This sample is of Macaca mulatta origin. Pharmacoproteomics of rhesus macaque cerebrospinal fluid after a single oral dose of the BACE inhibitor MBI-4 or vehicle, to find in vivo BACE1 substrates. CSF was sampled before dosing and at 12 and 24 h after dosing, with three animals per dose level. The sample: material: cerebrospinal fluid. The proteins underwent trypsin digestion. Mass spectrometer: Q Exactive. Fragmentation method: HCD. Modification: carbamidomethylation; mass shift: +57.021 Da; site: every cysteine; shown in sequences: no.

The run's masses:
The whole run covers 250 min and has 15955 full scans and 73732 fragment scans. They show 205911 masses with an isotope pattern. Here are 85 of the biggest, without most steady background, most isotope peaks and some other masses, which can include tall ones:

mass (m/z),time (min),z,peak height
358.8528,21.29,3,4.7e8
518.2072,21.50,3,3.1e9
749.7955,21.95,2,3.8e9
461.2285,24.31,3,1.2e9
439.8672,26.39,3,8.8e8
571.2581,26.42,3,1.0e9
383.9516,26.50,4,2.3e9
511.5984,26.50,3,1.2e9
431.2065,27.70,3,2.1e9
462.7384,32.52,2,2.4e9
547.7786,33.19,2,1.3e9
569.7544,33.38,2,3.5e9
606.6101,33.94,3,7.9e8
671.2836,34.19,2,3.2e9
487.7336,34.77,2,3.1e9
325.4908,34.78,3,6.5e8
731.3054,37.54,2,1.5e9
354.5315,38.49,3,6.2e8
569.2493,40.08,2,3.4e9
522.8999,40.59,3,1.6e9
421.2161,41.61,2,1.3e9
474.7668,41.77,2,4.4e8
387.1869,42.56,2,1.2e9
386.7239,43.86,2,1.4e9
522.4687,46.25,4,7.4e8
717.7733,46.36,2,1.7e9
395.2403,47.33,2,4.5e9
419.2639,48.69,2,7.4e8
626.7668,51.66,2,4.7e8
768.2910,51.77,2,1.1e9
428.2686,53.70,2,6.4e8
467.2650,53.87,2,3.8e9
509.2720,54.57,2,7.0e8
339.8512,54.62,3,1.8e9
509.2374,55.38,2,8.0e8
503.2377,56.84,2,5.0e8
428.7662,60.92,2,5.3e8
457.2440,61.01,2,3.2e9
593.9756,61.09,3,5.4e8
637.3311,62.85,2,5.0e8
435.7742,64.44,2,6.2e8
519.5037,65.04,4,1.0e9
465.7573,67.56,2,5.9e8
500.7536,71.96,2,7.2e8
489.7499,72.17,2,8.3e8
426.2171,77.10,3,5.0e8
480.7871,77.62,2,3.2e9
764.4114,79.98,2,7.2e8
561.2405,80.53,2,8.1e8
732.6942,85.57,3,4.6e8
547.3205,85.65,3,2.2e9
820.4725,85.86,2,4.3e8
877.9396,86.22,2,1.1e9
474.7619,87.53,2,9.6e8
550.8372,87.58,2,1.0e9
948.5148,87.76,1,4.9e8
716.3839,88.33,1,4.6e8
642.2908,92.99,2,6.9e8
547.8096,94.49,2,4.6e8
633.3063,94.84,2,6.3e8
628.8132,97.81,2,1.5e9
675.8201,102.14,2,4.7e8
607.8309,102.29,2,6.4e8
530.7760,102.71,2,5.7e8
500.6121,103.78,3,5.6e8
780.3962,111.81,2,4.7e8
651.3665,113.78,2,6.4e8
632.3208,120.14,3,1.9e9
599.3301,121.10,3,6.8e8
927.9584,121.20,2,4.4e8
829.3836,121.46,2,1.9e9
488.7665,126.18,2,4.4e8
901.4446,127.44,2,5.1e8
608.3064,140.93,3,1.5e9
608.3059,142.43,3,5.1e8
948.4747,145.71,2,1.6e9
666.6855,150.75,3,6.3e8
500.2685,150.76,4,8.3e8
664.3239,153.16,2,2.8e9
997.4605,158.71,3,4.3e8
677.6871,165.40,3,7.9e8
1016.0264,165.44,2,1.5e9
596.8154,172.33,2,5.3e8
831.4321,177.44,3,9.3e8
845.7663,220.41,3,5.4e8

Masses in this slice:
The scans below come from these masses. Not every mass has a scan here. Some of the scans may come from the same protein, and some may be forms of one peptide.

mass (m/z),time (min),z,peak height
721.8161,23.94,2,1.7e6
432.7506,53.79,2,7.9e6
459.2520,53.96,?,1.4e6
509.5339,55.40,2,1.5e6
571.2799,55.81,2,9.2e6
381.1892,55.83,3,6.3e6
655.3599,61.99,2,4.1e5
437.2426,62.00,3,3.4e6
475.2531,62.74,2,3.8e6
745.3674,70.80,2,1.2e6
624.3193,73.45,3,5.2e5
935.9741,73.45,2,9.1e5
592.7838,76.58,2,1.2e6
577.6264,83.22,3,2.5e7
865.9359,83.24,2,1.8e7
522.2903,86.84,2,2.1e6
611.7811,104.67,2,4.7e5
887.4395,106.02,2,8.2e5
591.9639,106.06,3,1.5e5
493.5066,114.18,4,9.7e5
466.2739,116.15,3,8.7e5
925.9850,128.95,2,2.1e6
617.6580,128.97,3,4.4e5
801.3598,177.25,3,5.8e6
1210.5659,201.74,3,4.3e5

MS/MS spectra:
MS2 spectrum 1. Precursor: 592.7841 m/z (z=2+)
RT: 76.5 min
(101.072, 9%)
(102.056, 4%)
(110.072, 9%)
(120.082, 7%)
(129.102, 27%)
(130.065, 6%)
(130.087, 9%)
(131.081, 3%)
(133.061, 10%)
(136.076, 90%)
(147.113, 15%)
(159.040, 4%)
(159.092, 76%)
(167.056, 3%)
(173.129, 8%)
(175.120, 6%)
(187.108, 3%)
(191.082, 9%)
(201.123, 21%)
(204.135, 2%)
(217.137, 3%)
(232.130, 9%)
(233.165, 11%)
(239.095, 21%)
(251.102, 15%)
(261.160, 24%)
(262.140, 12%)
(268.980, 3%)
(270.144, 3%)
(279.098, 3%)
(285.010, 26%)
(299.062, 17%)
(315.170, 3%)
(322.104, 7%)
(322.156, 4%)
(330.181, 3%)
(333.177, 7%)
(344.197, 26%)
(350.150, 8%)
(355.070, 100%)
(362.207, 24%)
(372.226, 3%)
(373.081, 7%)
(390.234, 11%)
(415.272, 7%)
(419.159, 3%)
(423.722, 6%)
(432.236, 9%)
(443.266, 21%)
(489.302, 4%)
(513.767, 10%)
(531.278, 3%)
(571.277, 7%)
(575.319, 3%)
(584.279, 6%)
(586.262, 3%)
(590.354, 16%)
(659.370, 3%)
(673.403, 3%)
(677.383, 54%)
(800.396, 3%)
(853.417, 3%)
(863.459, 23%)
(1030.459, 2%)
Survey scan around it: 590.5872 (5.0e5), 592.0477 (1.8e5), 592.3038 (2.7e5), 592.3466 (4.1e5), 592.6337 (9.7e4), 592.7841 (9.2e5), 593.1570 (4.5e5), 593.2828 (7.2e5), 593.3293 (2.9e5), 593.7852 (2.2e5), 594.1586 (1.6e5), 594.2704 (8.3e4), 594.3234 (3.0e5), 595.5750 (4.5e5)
Peak assignments: 136.08 -> imm(Y), 159.09 -> imm(W), 677.38 -> y(6), 129.10 -> y(1)-H2O, 863.46 -> y(7), 201.12 -> int TV, 590.35 -> y(5), 147.11 -> y(1), 262.14 -> y(2), 390.23 -> y(3), 513.77 -> y(8)++, 432.24 -> y(7)++, 130.09 -> y(1)-NH3, 173.13 -> int TV-CO, 350.15 -> int YW, 322.10 -> b(2), 423.72 -> y(7)-NH3++, 489.30 -> y(4), 322.16 -> int YW-CO, 159.04 -> b(1), 372.23 -> y(3)-H2O, 659.37 -> y(6)-H2O
Top hit: (+43.01)-DYWSTVKDK
Certainty: 85%
Protein: Apolipoprotein C-III (EGK_06927, G7NC97)

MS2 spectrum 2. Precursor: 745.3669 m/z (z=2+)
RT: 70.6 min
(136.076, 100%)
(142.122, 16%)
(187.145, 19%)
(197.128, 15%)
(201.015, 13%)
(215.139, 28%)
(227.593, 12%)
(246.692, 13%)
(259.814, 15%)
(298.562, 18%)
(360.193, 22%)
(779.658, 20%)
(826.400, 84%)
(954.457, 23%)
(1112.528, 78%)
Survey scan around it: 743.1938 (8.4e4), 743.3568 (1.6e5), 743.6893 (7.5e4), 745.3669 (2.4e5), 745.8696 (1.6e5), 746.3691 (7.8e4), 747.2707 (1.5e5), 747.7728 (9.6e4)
Peak assignments: 136.08 -> imm(Y), 826.40 -> y(8), 1112.53 -> y(11), 215.14 -> b(2), 954.46 -> y(9), 360.19 -> b(3)-H2O, 187.15 -> a(2), 197.13 -> b(2)-H2O
Top hit: ITYGTQGSSGYSLR
Certainty: 90%
Protein: Plasma kallikrein (KLKB1, A0A1D5Q7U7)

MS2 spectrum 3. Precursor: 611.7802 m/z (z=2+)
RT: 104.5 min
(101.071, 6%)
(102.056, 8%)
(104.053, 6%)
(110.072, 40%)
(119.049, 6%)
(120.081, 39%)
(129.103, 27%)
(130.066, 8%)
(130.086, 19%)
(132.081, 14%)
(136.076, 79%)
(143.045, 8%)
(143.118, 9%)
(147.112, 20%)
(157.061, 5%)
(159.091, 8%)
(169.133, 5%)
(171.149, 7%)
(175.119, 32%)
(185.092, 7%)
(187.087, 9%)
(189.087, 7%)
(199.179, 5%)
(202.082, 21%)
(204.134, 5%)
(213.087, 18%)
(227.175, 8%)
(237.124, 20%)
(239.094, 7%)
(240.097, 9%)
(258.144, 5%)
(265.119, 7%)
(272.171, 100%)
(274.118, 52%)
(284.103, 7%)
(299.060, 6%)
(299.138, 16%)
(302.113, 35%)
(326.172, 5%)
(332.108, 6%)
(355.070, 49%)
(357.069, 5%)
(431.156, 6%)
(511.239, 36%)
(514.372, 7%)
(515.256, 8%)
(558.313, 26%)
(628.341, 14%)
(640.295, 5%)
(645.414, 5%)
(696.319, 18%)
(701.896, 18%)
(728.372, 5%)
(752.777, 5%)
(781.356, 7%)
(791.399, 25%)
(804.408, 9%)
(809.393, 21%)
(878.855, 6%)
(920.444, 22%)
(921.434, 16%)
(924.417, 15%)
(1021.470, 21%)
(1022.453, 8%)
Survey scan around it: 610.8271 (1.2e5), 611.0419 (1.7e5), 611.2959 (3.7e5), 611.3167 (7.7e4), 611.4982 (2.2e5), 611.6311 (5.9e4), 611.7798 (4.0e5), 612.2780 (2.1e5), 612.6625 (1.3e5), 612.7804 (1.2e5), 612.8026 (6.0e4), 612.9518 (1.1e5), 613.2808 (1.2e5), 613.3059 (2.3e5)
Peak assignments: 120.08 -> imm(F), 511.24 -> y(8)++, 175.12 -> y(1), 791.40 -> y(6)-H2O, 809.39 -> y(6), 1021.47 -> y(8), 202.08 -> b(2), 696.32 -> y(5), 299.14 -> b(3), 924.42 -> y(7), 104.05 -> imm(M), 101.07 -> imm(Q), 326.17 -> int PDI
Top hit: SNPDIQDFMR
Certainty: 98%
Protein: Beta-hexosaminidase (HEXA, F7GQ07)

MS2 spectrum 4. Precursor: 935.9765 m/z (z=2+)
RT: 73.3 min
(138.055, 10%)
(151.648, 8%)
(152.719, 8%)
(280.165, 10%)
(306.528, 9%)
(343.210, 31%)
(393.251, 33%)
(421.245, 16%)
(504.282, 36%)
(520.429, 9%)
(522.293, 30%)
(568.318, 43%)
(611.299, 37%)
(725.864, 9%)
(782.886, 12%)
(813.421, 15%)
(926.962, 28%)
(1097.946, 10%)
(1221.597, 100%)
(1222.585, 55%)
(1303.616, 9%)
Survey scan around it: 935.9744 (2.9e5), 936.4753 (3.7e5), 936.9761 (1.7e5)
Peak assignments: 1221.60 -> y(13), 568.32 -> y(6), 611.30 -> y(13)++, 504.28 -> b(5)-H2O, 393.25 -> a(4), 343.21 -> y(3), 522.29 -> b(5), 926.96 -> parent-H2O++, 421.25 -> b(4), 813.42 -> y(9), 280.17 -> a(3), 725.86 -> y(15)++, 1303.62 -> b(13)
Top hit: (-17.03)-QPVLTQPSSHSASPGAPAR
Certainty: 90%
Protein: a variant or close relative of Ig-like domain-containing protein (F7DFB4)

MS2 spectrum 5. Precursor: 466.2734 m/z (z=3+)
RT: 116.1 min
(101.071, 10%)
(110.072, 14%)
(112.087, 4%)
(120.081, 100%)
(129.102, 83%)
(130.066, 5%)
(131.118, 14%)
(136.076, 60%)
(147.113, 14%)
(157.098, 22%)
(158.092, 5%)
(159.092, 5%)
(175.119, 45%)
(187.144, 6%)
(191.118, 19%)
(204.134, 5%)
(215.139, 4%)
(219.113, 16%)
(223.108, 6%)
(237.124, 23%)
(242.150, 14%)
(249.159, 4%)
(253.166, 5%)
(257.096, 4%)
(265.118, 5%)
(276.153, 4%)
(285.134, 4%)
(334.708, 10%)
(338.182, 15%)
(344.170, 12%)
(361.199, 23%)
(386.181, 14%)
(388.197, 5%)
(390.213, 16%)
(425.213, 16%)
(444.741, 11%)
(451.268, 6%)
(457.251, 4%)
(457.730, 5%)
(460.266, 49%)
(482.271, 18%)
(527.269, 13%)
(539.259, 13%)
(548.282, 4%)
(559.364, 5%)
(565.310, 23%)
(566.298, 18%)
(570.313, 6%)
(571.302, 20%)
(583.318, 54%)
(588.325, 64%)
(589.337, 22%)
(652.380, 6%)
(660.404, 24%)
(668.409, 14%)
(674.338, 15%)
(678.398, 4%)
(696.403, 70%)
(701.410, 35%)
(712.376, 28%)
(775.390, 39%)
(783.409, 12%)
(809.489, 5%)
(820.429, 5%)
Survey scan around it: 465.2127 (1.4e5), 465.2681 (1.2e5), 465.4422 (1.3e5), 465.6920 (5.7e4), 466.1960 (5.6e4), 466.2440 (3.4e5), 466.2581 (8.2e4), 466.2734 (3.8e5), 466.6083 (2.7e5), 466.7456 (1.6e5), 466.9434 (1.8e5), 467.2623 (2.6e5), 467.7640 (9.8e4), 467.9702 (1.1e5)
Peak assignments: 696.40 -> b(6), 588.33 -> y(4), 583.32 -> b(5), 460.27 -> y(3), 175.12 -> y(1), 701.41 -> y(5), 565.31 -> b(5)-H2O, 361.20 -> y(2), 571.30 -> y(4)-NH3, 566.30 -> b(5)-NH3, 482.27 -> b(4), 668.41 -> a(6), 344.17 -> y(2)-NH3, 101.07 -> imm(Q), 570.31 -> y(4)-H2O, 159.09 -> imm(W), 809.49 -> b(7), 158.09 -> y(1)-NH3, 253.17 -> b(2)-NH3, 112.09 -> imm(R-NH3), 678.40 -> b(6)-H2O
Top hit: IRPDTIIQVWR
Certainty: 99%
Protein: Beta-hexosaminidase (HEXA, F7GQ07)

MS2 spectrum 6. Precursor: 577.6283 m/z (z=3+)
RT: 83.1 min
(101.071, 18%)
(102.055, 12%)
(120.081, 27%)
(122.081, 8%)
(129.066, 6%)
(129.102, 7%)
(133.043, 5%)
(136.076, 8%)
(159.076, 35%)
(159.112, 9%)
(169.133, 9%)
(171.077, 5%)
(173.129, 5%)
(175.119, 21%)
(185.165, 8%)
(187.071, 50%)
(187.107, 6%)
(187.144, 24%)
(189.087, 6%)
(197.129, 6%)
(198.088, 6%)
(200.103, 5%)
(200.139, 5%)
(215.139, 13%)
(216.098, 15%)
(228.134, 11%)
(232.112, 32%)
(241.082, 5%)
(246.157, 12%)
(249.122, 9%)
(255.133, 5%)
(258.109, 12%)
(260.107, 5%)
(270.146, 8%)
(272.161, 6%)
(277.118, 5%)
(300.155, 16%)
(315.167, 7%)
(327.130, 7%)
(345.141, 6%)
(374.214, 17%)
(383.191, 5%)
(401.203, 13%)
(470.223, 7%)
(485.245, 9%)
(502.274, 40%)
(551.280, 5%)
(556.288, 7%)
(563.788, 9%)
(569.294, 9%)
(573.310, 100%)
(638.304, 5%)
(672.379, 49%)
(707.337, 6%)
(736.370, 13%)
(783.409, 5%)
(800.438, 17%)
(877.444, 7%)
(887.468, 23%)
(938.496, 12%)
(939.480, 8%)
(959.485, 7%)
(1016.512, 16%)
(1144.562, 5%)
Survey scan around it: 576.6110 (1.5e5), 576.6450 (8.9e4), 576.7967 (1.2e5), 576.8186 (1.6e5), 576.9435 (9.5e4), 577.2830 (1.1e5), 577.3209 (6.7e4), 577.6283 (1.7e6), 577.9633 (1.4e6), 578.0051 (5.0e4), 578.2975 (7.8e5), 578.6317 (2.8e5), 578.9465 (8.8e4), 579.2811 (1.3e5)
Peak assignments: 573.31 -> y(5), 187.07 -> b(2), 672.38 -> y(6), 502.27 -> y(4), 159.08 -> a(2), 187.14 -> int LT-CO, 887.47 -> y(8), 175.12 -> y(1), 101.07 -> imm(Q), 374.21 -> y(3), 800.44 -> y(7), 1016.51 -> y(9), 300.16 -> b(3), 216.10 -> int SQ, 215.14 -> int LT, 401.20 -> b(4), 102.06 -> imm(E), 246.16 -> y(2), 258.11 -> int QE, 228.13 -> int VQ, 485.25 -> y(4)-NH3, 563.79 -> y(10)-H2O++, 569.29 -> b(6)-H2O, 159.11 -> int SV-CO, 327.13 -> int QES-H2O, 470.22 -> b(5)-H2O, 556.29 -> y(5)-NH3, 315.17 -> int SVQ, 272.16 -> a(3), 187.11 -> int SV, 197.13 -> int LT-H2O, 189.09 -> int TS, 198.09 -> int SQ-H2O, 345.14 -> int QES, 200.14 -> int VQ-CO, 783.41 -> y(7)-NH3, 1144.56 -> y(10), 200.10 -> int AQ, 383.19 -> b(4)-H2O, 171.08 -> int TS-H2O
Top hit: DALTSVQESQVAQQAR
Certainty: 99%
Protein: Apolipoprotein C-III (EGK_06927, G7NC97)

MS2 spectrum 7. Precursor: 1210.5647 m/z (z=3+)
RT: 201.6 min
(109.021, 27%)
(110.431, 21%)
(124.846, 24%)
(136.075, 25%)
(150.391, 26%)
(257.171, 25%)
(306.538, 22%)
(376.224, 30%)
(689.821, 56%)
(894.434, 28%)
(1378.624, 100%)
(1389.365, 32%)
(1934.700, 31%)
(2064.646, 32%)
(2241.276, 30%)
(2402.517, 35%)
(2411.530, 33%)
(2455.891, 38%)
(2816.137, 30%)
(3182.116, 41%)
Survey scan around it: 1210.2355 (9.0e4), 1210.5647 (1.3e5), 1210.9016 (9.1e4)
Peak assignments: 1378.62 -> y(12), 689.82 -> y(12)++, 376.22 -> b(3), 136.08 -> imm(Y)
Top hit: YVLYPNNFQFQYDISSAAQPGCSVLDEAFQR picked at isotope +2
Certainty: 15%
Alternatives: YVLYPN(+0.98)NFQFQYDISSAAQPGCSVLDEAFQR picked at isotope +1 (prob. 15%); YVLYPNN(+0.98)FQFQYDISSAAQPGCSVLDEAFQR picked at isotope +1 (prob. 15%)
Protein: Beta-hexosaminidase (HEXA, F7GQ07), if the peptide is right

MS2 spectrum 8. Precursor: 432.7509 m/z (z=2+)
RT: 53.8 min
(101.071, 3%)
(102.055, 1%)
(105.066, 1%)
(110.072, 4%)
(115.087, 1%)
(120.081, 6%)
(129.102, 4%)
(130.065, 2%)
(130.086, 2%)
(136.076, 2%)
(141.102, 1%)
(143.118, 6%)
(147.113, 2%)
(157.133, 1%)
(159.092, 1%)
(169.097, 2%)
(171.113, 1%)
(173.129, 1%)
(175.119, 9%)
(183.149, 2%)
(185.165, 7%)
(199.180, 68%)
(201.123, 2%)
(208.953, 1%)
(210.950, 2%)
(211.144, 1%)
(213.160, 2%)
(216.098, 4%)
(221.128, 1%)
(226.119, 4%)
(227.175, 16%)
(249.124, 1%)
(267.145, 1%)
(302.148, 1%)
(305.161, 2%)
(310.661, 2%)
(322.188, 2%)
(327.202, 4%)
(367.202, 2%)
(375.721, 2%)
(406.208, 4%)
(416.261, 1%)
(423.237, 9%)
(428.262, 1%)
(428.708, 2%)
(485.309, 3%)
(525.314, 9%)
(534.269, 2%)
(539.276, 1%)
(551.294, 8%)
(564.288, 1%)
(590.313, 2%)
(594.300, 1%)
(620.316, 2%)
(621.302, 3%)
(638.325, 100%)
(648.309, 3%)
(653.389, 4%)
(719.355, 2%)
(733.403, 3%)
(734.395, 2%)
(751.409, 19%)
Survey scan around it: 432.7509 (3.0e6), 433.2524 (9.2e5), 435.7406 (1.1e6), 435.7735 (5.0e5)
Peak assignments: 638.33 -> y(5), 199.18 -> a(2), 751.41 -> y(6), 227.18 -> b(2), 175.12 -> y(1), 423.24 -> y(3), 551.29 -> y(4), 120.08 -> imm(F), 216.10 -> int SQ, 406.21 -> y(3)-NH3, 621.30 -> y(5)-NH3, 101.07 -> imm(Q), 733.40 -> y(6)-H2O, 322.19 -> y(2), 534.27 -> y(4)-NH3, 310.66 -> y(5)-H2O++, 305.16 -> y(2)-NH3, 367.20 -> y(6)-H2O++, 620.32 -> y(5)-H2O, 201.12 -> int LS, 267.15 -> y(4)-H2O++, 173.13 -> int LS-CO, 221.13 -> int TF-CO, 249.12 -> int TF
Top hit: LLSQTFR
Certainty: 99%
Protein: Neurexophilin (EGK_13902, A0A8J8XJZ9)

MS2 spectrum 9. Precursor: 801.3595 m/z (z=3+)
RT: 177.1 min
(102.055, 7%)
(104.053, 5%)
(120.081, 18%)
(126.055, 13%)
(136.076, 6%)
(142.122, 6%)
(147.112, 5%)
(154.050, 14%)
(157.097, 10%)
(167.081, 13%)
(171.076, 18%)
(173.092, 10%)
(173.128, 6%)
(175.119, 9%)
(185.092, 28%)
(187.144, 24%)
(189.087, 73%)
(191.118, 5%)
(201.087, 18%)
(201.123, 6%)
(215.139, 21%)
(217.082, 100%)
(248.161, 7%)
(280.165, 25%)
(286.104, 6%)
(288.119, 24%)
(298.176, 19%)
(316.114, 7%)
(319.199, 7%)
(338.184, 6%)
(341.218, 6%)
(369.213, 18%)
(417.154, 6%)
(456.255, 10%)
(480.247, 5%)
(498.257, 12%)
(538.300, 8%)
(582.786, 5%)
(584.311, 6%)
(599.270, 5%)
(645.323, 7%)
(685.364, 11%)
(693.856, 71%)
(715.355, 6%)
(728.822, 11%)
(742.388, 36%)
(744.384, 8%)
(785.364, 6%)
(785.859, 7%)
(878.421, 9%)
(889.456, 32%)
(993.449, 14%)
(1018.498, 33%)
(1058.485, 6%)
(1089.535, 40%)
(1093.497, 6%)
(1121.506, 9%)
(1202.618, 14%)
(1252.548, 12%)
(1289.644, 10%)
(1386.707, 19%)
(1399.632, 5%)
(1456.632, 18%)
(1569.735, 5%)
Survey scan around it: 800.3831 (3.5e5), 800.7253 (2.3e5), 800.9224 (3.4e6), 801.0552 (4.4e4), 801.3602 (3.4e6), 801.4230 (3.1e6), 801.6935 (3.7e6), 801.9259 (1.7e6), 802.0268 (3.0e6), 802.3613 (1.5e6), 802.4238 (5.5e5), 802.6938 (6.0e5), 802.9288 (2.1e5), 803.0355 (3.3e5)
Peak assignments: 217.08 -> b(2), 189.09 -> a(2), 288.12 -> b(3), 120.08 -> imm(F), 1456.63 -> y(12), 993.45 -> y(8), 1252.55 -> y(10), 728.82 -> y(12)++, 456.26 -> y(4), 878.42 -> y(7), 1121.51 -> y(9), 319.20 -> y(3), 248.16 -> y(2), 316.11 -> int AED, 102.06 -> imm(E), 785.86 -> y(13)++ isotope, 1093.50 -> y(19)++, 785.36 -> y(13)++, 584.31 -> y(5), 715.36 -> y(6), 136.08 -> imm(Y), 104.05 -> imm(M), 147.11 -> y(1), 1399.63 -> y(11), 1569.74 -> y(13)
Top hit: SEAEDTSLLGFMQDYMQHATK
Certainty: 99%
Protein: Apolipoprotein C-III (EGK_06927, G7NC97)

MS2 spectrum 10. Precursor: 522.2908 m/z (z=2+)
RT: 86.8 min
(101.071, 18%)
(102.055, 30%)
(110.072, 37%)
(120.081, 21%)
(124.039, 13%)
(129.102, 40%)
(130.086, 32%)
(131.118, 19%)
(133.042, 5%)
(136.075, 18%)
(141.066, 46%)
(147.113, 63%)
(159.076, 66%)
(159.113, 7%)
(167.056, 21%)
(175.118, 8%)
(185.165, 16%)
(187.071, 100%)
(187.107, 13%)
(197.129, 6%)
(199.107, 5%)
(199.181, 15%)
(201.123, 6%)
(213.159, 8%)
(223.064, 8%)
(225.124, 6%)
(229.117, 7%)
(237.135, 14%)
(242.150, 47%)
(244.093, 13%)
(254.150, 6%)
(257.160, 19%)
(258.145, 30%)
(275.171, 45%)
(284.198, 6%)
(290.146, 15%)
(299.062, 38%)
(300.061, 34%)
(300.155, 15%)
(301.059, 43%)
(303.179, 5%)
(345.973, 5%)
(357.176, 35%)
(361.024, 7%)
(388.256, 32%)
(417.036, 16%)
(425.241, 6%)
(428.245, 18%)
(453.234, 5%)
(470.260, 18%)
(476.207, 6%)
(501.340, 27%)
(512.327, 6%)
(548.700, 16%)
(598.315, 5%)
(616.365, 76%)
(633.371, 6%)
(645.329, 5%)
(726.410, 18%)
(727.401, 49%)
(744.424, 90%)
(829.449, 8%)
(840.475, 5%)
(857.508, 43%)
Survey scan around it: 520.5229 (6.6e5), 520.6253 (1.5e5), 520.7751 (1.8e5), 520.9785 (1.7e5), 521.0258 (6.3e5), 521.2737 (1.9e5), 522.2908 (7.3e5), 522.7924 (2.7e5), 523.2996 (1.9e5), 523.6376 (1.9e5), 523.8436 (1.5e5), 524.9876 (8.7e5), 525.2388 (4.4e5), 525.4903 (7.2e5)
Peak assignments: 187.07 -> b(2), 744.42 -> y(6), 616.37 -> y(5), 159.08 -> a(2), 147.11 -> y(1), 727.40 -> y(6)-NH3, 242.15 -> int IQ, 275.17 -> y(2), 857.51 -> y(7), 129.10 -> y(1)-H2O, 357.18 -> int IQD, 388.26 -> y(3), 130.09 -> y(1)-NH3, 102.06 -> imm(E), 258.15 -> y(2)-NH3, 501.34 -> y(4), 257.16 -> y(2)-H2O, 470.26 -> int IQDI, 101.07 -> imm(Q), 726.41 -> y(6)-H2O, 300.16 -> b(3), 244.09 -> int QD, 229.12 -> int DI, 201.12 -> int DI-CO, 840.48 -> y(7)-NH3
Top hit: GEIQDILQK
Certainty: 99%
Protein: Plasma kallikrein (KLKB1, A0A1D5Q7U7)

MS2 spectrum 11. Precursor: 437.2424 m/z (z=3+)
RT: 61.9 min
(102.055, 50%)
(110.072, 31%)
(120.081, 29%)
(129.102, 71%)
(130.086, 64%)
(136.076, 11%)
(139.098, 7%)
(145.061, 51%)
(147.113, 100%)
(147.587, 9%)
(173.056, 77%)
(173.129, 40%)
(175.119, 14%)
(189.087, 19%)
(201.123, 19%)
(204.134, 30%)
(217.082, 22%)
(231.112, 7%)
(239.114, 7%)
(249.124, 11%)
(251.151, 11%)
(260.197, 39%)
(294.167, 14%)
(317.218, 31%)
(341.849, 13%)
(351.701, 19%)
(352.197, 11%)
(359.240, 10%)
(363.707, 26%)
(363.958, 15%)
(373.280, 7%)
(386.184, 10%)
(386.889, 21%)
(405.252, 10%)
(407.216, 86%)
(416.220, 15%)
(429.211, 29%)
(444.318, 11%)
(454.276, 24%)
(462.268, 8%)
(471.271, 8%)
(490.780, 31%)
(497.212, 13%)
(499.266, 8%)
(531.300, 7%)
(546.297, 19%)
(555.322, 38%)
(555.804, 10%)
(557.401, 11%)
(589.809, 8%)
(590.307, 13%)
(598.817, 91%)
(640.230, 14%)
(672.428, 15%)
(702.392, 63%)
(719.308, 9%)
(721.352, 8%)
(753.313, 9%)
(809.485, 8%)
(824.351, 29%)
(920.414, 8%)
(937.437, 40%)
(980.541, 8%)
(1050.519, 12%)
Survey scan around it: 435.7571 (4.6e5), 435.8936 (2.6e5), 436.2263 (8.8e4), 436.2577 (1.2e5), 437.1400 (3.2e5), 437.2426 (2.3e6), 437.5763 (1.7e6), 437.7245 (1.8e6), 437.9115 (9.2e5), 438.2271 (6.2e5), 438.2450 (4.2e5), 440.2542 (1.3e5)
Peak assignments: 147.11 -> y(1), 598.82 -> y(11)++, 129.10 -> y(1)-H2O, 130.09 -> y(1)-NH3, 102.06 -> imm(E), 173.13 -> a(2), 937.44 -> b(9), 260.20 -> y(2), 490.78 -> y(9)++, 110.07 -> imm(H), 546.30 -> y(10)-H2O++, 201.12 -> b(2), 672.43 -> y(6), 590.31 -> y(11)-NH3++, 1050.52 -> b(10), 557.40 -> y(5), 444.32 -> y(4), 753.31 -> b(7), 920.41 -> b(9)-NH3, 462.27 -> y(8)++, 589.81 -> y(11)-H2O++, 809.49 -> y(7), 373.28 -> y(3)
Top hit: ISEGNHDIALIK
Certainty: 99%
Protein: Plasma kallikrein (KLKB1, A0A1D5Q7U7)

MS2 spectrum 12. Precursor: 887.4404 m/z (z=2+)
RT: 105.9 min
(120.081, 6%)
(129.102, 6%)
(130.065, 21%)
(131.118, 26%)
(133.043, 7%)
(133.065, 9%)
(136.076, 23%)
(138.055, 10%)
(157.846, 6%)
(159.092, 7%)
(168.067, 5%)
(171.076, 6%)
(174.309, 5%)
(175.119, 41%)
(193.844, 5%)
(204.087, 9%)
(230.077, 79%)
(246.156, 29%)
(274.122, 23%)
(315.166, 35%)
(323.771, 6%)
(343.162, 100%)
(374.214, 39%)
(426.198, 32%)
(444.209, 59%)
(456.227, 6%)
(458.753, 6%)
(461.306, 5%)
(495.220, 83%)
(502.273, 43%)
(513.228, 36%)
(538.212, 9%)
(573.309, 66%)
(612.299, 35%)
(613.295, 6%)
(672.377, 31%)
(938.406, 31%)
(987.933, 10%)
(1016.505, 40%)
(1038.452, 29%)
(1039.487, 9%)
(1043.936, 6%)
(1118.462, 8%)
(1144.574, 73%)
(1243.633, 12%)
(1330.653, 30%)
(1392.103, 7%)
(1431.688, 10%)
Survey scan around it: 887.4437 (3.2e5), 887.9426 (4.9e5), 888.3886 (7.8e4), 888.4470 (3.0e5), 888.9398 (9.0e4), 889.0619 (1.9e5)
Relative to scan 6, the neutral mass is about 43.00 Da heavier. The peaks in common include scan 6's y(1), y(2), y(3), y(4), y(5), y(6), y(9) and y(10). Moved by the same mass: scan 6's b(2) to 230.08, b(3) to 343.16, b(4) to 444.21.
Peak assignments: 343.16 -> b(3), 230.08 -> b(2), 1144.57 -> y(10), 573.31 -> y(5), 444.21 -> b(4), 502.27 -> y(4), 175.12 -> y(1), 1016.51 -> y(9), 374.21 -> y(3), 513.23 -> b(5)-H2O, 612.30 -> b(6)-H2O, 315.17 -> a(3), 426.20 -> b(4)-H2O, 672.38 -> y(6), 246.16 -> y(2), 1243.63 -> y(11)
Top hit: (+43.01)-DALTSVQESQVAQQAR
Certainty: 90%
Protein: Apolipoprotein C-III (EGK_06927, G7NC97)

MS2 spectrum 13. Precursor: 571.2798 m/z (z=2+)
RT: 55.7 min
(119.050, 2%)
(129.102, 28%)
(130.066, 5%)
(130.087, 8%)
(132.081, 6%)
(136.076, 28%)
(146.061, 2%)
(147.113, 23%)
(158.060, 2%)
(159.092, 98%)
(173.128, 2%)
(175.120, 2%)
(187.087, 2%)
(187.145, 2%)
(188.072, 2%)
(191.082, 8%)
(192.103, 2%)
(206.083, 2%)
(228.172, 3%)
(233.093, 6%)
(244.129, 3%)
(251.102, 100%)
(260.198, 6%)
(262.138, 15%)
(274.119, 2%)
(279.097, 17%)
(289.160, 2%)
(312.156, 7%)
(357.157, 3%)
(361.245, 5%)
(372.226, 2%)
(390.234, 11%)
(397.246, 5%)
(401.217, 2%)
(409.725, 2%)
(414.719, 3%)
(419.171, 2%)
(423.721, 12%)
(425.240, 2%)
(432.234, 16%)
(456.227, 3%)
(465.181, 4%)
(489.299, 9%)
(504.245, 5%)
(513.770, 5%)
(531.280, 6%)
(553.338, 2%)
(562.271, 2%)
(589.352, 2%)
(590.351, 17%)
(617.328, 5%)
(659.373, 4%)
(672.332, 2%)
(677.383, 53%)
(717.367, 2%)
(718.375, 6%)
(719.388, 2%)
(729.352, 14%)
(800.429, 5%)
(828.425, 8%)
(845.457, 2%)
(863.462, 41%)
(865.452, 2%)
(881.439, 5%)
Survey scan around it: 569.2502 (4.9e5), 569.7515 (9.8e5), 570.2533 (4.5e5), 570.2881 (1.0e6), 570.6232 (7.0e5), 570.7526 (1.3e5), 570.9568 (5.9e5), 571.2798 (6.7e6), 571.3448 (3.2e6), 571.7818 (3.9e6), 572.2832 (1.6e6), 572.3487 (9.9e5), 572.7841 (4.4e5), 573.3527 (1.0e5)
Against scan 1, this peptide measures about 43.01 Da lighter. Recurring here: that scan's y(2), y(3), y(4), y(5), y(6), y(7), y(7)++ and y(8)++. Moved by the same mass: scan 1's b(2) to 279.10.
Peak assignments: 251.10 -> a(2), 159.09 -> imm(W), 677.38 -> y(6), 863.46 -> y(7), 129.10 -> y(1)-H2O, 136.08 -> imm(Y), 147.11 -> y(1), 590.35 -> y(5), 279.10 -> b(2), 432.23 -> y(7)++, 262.14 -> y(2), 423.72 -> y(7)-NH3++, 390.23 -> y(3), 489.30 -> y(4), 130.09 -> y(1)-NH3, 513.77 -> y(8)++, 465.18 -> b(3), 659.37 -> y(6)-H2O, 228.17 -> int VK, 244.13 -> y(2)-H2O, 372.23 -> y(3)-H2O, 562.27 -> parent-H2O++, 274.12 -> int WS, 845.46 -> y(7)-H2O
Top hit: DYWSTVKDK
Certainty: 99%
Protein: Apolipoprotein C-III (EGK_06927, G7NC97)
Apparently also in the isolation window: LRTEGDGVYTLNNEK [z=3] - 504.25 -> y(4), 617.33 -> y(5), 672.33 -> b(6), 718.38 -> y(6), 729.35 -> b(7), 828.43 -> b(8), 881.44 -> y(7)

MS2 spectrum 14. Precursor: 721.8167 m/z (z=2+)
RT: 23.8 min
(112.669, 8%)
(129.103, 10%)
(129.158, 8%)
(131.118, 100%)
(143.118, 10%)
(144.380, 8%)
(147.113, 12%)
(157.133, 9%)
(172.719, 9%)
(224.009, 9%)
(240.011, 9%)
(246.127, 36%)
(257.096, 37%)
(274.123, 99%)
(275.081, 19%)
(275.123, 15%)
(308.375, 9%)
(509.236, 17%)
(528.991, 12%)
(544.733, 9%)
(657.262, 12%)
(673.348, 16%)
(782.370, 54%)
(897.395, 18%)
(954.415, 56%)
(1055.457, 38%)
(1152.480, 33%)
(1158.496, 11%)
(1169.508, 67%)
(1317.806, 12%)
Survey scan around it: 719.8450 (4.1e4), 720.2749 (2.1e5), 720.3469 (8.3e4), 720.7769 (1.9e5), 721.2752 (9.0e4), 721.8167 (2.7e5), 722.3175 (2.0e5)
Peak assignments: 274.12 -> b(2), 1169.51 -> y(11), 954.42 -> y(9), 782.37 -> y(7), 1055.46 -> y(10), 246.13 -> a(2), 1152.48 -> y(11)-NH3, 275.08 -> int CN, 897.40 -> y(8), 509.24 -> y(4), 147.11 -> y(1), 129.10 -> y(1)-H2O
Top hit: LCNTGDSSVCTTK
Certainty: 99%
Protein: Plasma kallikrein (KLKB1, A0A1D5Q7U7)

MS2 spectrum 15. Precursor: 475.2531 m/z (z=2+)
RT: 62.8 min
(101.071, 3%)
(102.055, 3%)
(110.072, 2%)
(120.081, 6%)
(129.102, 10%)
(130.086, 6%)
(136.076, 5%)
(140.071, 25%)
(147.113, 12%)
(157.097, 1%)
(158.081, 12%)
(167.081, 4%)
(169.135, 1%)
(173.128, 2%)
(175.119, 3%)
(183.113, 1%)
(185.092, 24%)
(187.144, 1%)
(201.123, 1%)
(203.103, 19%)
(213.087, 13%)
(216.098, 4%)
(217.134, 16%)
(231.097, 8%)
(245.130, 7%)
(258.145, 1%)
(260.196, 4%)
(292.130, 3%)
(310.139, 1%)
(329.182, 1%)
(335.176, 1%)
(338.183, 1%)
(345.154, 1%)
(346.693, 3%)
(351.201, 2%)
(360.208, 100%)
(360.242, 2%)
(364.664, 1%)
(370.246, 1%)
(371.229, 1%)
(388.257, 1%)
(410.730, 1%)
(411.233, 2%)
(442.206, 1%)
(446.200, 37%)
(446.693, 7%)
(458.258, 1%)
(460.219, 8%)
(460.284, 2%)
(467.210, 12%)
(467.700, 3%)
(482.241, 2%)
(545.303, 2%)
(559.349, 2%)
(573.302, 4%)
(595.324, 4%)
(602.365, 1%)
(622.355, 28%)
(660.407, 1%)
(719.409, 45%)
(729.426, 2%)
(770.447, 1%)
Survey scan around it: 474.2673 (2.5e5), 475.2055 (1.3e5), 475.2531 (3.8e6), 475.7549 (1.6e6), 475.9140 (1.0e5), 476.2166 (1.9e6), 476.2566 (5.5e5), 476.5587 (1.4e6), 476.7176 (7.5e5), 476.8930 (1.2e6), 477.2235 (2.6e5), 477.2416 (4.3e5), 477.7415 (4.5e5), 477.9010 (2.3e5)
Peak assignments: 360.21 -> y(6)++, 719.41 -> y(6), 622.36 -> y(5), 203.10 -> a(2), 217.13 -> int PF-CO, 213.09 -> b(2)-H2O, 147.11 -> y(1), 129.10 -> y(1)-H2O, 460.22 -> int PFSQ, 231.10 -> b(2), 245.13 -> int PF, 120.08 -> imm(F), 130.09 -> y(1)-NH3, 216.10 -> int SQ, 573.30 -> int PFSQI, 260.20 -> y(2), 101.07 -> imm(Q), 102.06 -> a(1), 351.20 -> y(6)-H2O++, 388.26 -> y(3), 371.23 -> y(3)-NH3, 458.26 -> y(4)-NH3, 370.25 -> y(3)-H2O, 410.73 -> y(7)++, 310.14 -> b(3)-H2O, 329.18 -> int SQI
Top hit: ETPFSQIK
Certainty: 99%
Protein: Plasma kallikrein (KLKB1, A0A1D5Q7U7)

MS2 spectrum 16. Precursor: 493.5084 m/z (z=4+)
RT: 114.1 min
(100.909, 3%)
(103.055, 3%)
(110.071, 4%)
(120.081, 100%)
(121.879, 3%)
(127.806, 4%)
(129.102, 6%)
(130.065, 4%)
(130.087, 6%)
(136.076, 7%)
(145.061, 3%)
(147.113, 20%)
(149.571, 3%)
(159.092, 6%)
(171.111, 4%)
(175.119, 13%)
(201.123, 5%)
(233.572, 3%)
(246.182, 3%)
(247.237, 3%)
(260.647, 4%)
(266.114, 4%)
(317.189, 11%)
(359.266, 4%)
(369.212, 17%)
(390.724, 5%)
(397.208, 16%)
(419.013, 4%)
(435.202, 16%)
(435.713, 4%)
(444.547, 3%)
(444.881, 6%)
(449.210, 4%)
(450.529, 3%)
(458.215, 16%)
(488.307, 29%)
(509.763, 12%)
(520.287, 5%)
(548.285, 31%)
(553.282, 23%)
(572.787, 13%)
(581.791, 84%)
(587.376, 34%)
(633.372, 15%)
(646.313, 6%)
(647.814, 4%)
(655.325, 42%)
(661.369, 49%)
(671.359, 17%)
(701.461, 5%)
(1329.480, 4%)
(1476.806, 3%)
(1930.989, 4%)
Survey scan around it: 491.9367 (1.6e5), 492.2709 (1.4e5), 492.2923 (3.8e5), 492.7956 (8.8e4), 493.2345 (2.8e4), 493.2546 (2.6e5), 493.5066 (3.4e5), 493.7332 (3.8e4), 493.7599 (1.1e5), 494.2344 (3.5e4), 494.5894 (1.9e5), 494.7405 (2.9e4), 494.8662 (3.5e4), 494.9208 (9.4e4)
Peak assignments: 120.08 -> imm(F), 581.79 -> y(10)++, 661.37 -> b(5), 655.33 -> y(11)++, 548.29 -> b(4), 553.28 -> y(9)++, 671.36 -> y(5)-NH3, 435.20 -> b(3), 633.37 -> a(5), 175.12 -> y(1), 572.79 -> y(10)-H2O++, 509.76 -> y(8)++, 136.08 -> imm(Y), 646.31 -> y(11)-H2O++, 159.09 -> imm(W), 520.29 -> a(4), 145.06 -> int GS
Top hit: YRDLLFGSGSWPRPYR picked at isotope +1
Certainty: 90%
Protein: Beta-hexosaminidase (HEXA, F7GQ07)

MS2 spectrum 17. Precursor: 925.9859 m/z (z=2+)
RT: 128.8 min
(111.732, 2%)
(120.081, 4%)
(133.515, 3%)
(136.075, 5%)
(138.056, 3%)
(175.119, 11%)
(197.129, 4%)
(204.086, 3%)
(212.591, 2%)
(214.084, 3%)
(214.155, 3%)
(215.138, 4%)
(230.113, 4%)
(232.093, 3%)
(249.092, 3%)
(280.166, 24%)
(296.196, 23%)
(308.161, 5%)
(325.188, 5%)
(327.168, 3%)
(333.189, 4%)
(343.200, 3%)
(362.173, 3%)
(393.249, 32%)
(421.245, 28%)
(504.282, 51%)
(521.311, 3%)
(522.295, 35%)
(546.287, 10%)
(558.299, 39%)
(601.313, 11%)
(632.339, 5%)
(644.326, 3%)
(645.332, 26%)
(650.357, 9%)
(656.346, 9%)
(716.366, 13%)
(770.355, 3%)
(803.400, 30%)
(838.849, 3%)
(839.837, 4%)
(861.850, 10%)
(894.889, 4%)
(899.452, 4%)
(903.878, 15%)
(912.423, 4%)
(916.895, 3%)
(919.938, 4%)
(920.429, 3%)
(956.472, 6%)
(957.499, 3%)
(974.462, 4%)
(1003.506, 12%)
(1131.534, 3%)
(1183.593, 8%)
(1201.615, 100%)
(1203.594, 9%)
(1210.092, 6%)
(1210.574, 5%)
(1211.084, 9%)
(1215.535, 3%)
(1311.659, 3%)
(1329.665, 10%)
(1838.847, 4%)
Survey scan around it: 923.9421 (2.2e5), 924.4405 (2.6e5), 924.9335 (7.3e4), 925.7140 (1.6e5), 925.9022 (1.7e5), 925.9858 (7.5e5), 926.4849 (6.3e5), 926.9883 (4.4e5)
Peak assignments: 1201.62 -> y(13), 504.28 -> b(5)-H2O, 558.30 -> y(6), 522.30 -> b(5), 393.25 -> a(4), 803.40 -> y(9), 421.25 -> b(4), 645.33 -> y(7), 280.17 -> a(3), 716.37 -> y(8), 175.12 -> y(1), 601.31 -> y(13)++, 1329.67 -> y(14), 650.36 -> b(6), 308.16 -> b(3), 632.34 -> b(6)-H2O, 325.19 -> int LTQ-H2O, 197.13 -> int PV, 215.14 -> int LT, 899.45 -> y(10)-NH3, 230.11 -> int TQ, 333.19 -> y(3), 343.20 -> int LTQ, 1311.66 -> y(14)-H2O, 327.17 -> int TQP
Top hit: (-17.03)-QPVLTQPTSLSASPGASAR
Certainty: 99%
Protein: Ig-like domain-containing protein (F7DFB4)

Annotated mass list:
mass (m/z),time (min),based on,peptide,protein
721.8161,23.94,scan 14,LCNTGDSSVCTTK,KLKB1
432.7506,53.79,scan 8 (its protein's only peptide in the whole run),LLSQTFR,Neurexophilin (A0A8J8XJZ9) (rests on one peptide)
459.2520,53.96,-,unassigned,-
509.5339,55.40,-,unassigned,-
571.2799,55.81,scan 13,DYWSTVKDK,Apolipoprotein C-III (G7NC97)
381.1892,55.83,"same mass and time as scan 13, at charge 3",DYWSTVKDK,Apolipoprotein C-III (G7NC97)
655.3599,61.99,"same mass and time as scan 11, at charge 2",ISEGNHDIALIK,KLKB1
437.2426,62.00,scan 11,ISEGNHDIALIK,KLKB1
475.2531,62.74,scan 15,ETPFSQIK,KLKB1
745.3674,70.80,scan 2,ITYGTQGSSGYSLR,KLKB1
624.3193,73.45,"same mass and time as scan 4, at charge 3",(-17.03)-QPVLTQPSSHSASPGAPAR,a variant or close relative of Ig-like domain-containing protein (F7DFB4)
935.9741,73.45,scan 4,(-17.03)-QPVLTQPSSHSASPGAPAR,a variant or close relative of Ig-like domain-containing protein (F7DFB4)
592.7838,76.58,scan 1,(+43.01)-DYWSTVKDK,Apolipoprotein C-III (G7NC97)
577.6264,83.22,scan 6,DALTSVQESQVAQQAR,Apolipoprotein C-III (G7NC97)
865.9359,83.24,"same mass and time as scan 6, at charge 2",DALTSVQESQVAQQAR,Apolipoprotein C-III (G7NC97)
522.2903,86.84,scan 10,GEIQDILQK,KLKB1
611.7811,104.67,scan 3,SNPDIQDFMR,HEXA
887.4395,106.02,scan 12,(+43.01)-DALTSVQESQVAQQAR,Apolipoprotein C-III (G7NC97)
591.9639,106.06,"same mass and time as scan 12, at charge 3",(+43.01)-DALTSVQESQVAQQAR,Apolipoprotein C-III (G7NC97)
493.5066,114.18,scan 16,YRDLLFGSGSWPRPYR picked at isotope +1,HEXA
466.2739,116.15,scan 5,IRPDTIIQVWR,HEXA
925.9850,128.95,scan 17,(-17.03)-QPVLTQPTSLSASPGASAR,Ig-like domain-containing protein (F7DFB4)
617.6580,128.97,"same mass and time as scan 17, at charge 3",(-17.03)-QPVLTQPTSLSASPGASAR,Ig-like domain-containing protein (F7DFB4)
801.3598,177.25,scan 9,SEAEDTSLLGFMQDYMQHATK,Apolipoprotein C-III (G7NC97)
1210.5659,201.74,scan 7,YVLYPNNFQFQYDISSAAQPGCSVLDEAFQR picked at isotope +2 (only a guess),"HEXA, if the peptide is right"

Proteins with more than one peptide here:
- Scans 1, 6, 9, 12 and 13: 3 peptides of Apolipoprotein C-III (EGK_06927, G7NC97). These scans cover residues 39-59, 63-78 and 90-98 of its 117 residues.
- Scans 2, 10, 11, 14 and 15: 5 peptides of Plasma kallikrein (KLKB1, A0A1D5Q7U7). These scans cover residues 360-386, 460-467, 477-488 and 529-537 of its 638 residues.
- Scans 3, 5 and 16: 3 peptides of Beta-hexosaminidase (HEXA, F7GQ07). These scans cover residues 68-83, 331-340 and 383-393 of its 554 residues. Scan 7 may belong here too.
- Scans 4 and 17: 2 peptides of Ig-like domain-containing protein (F7DFB4) or of its close relatives.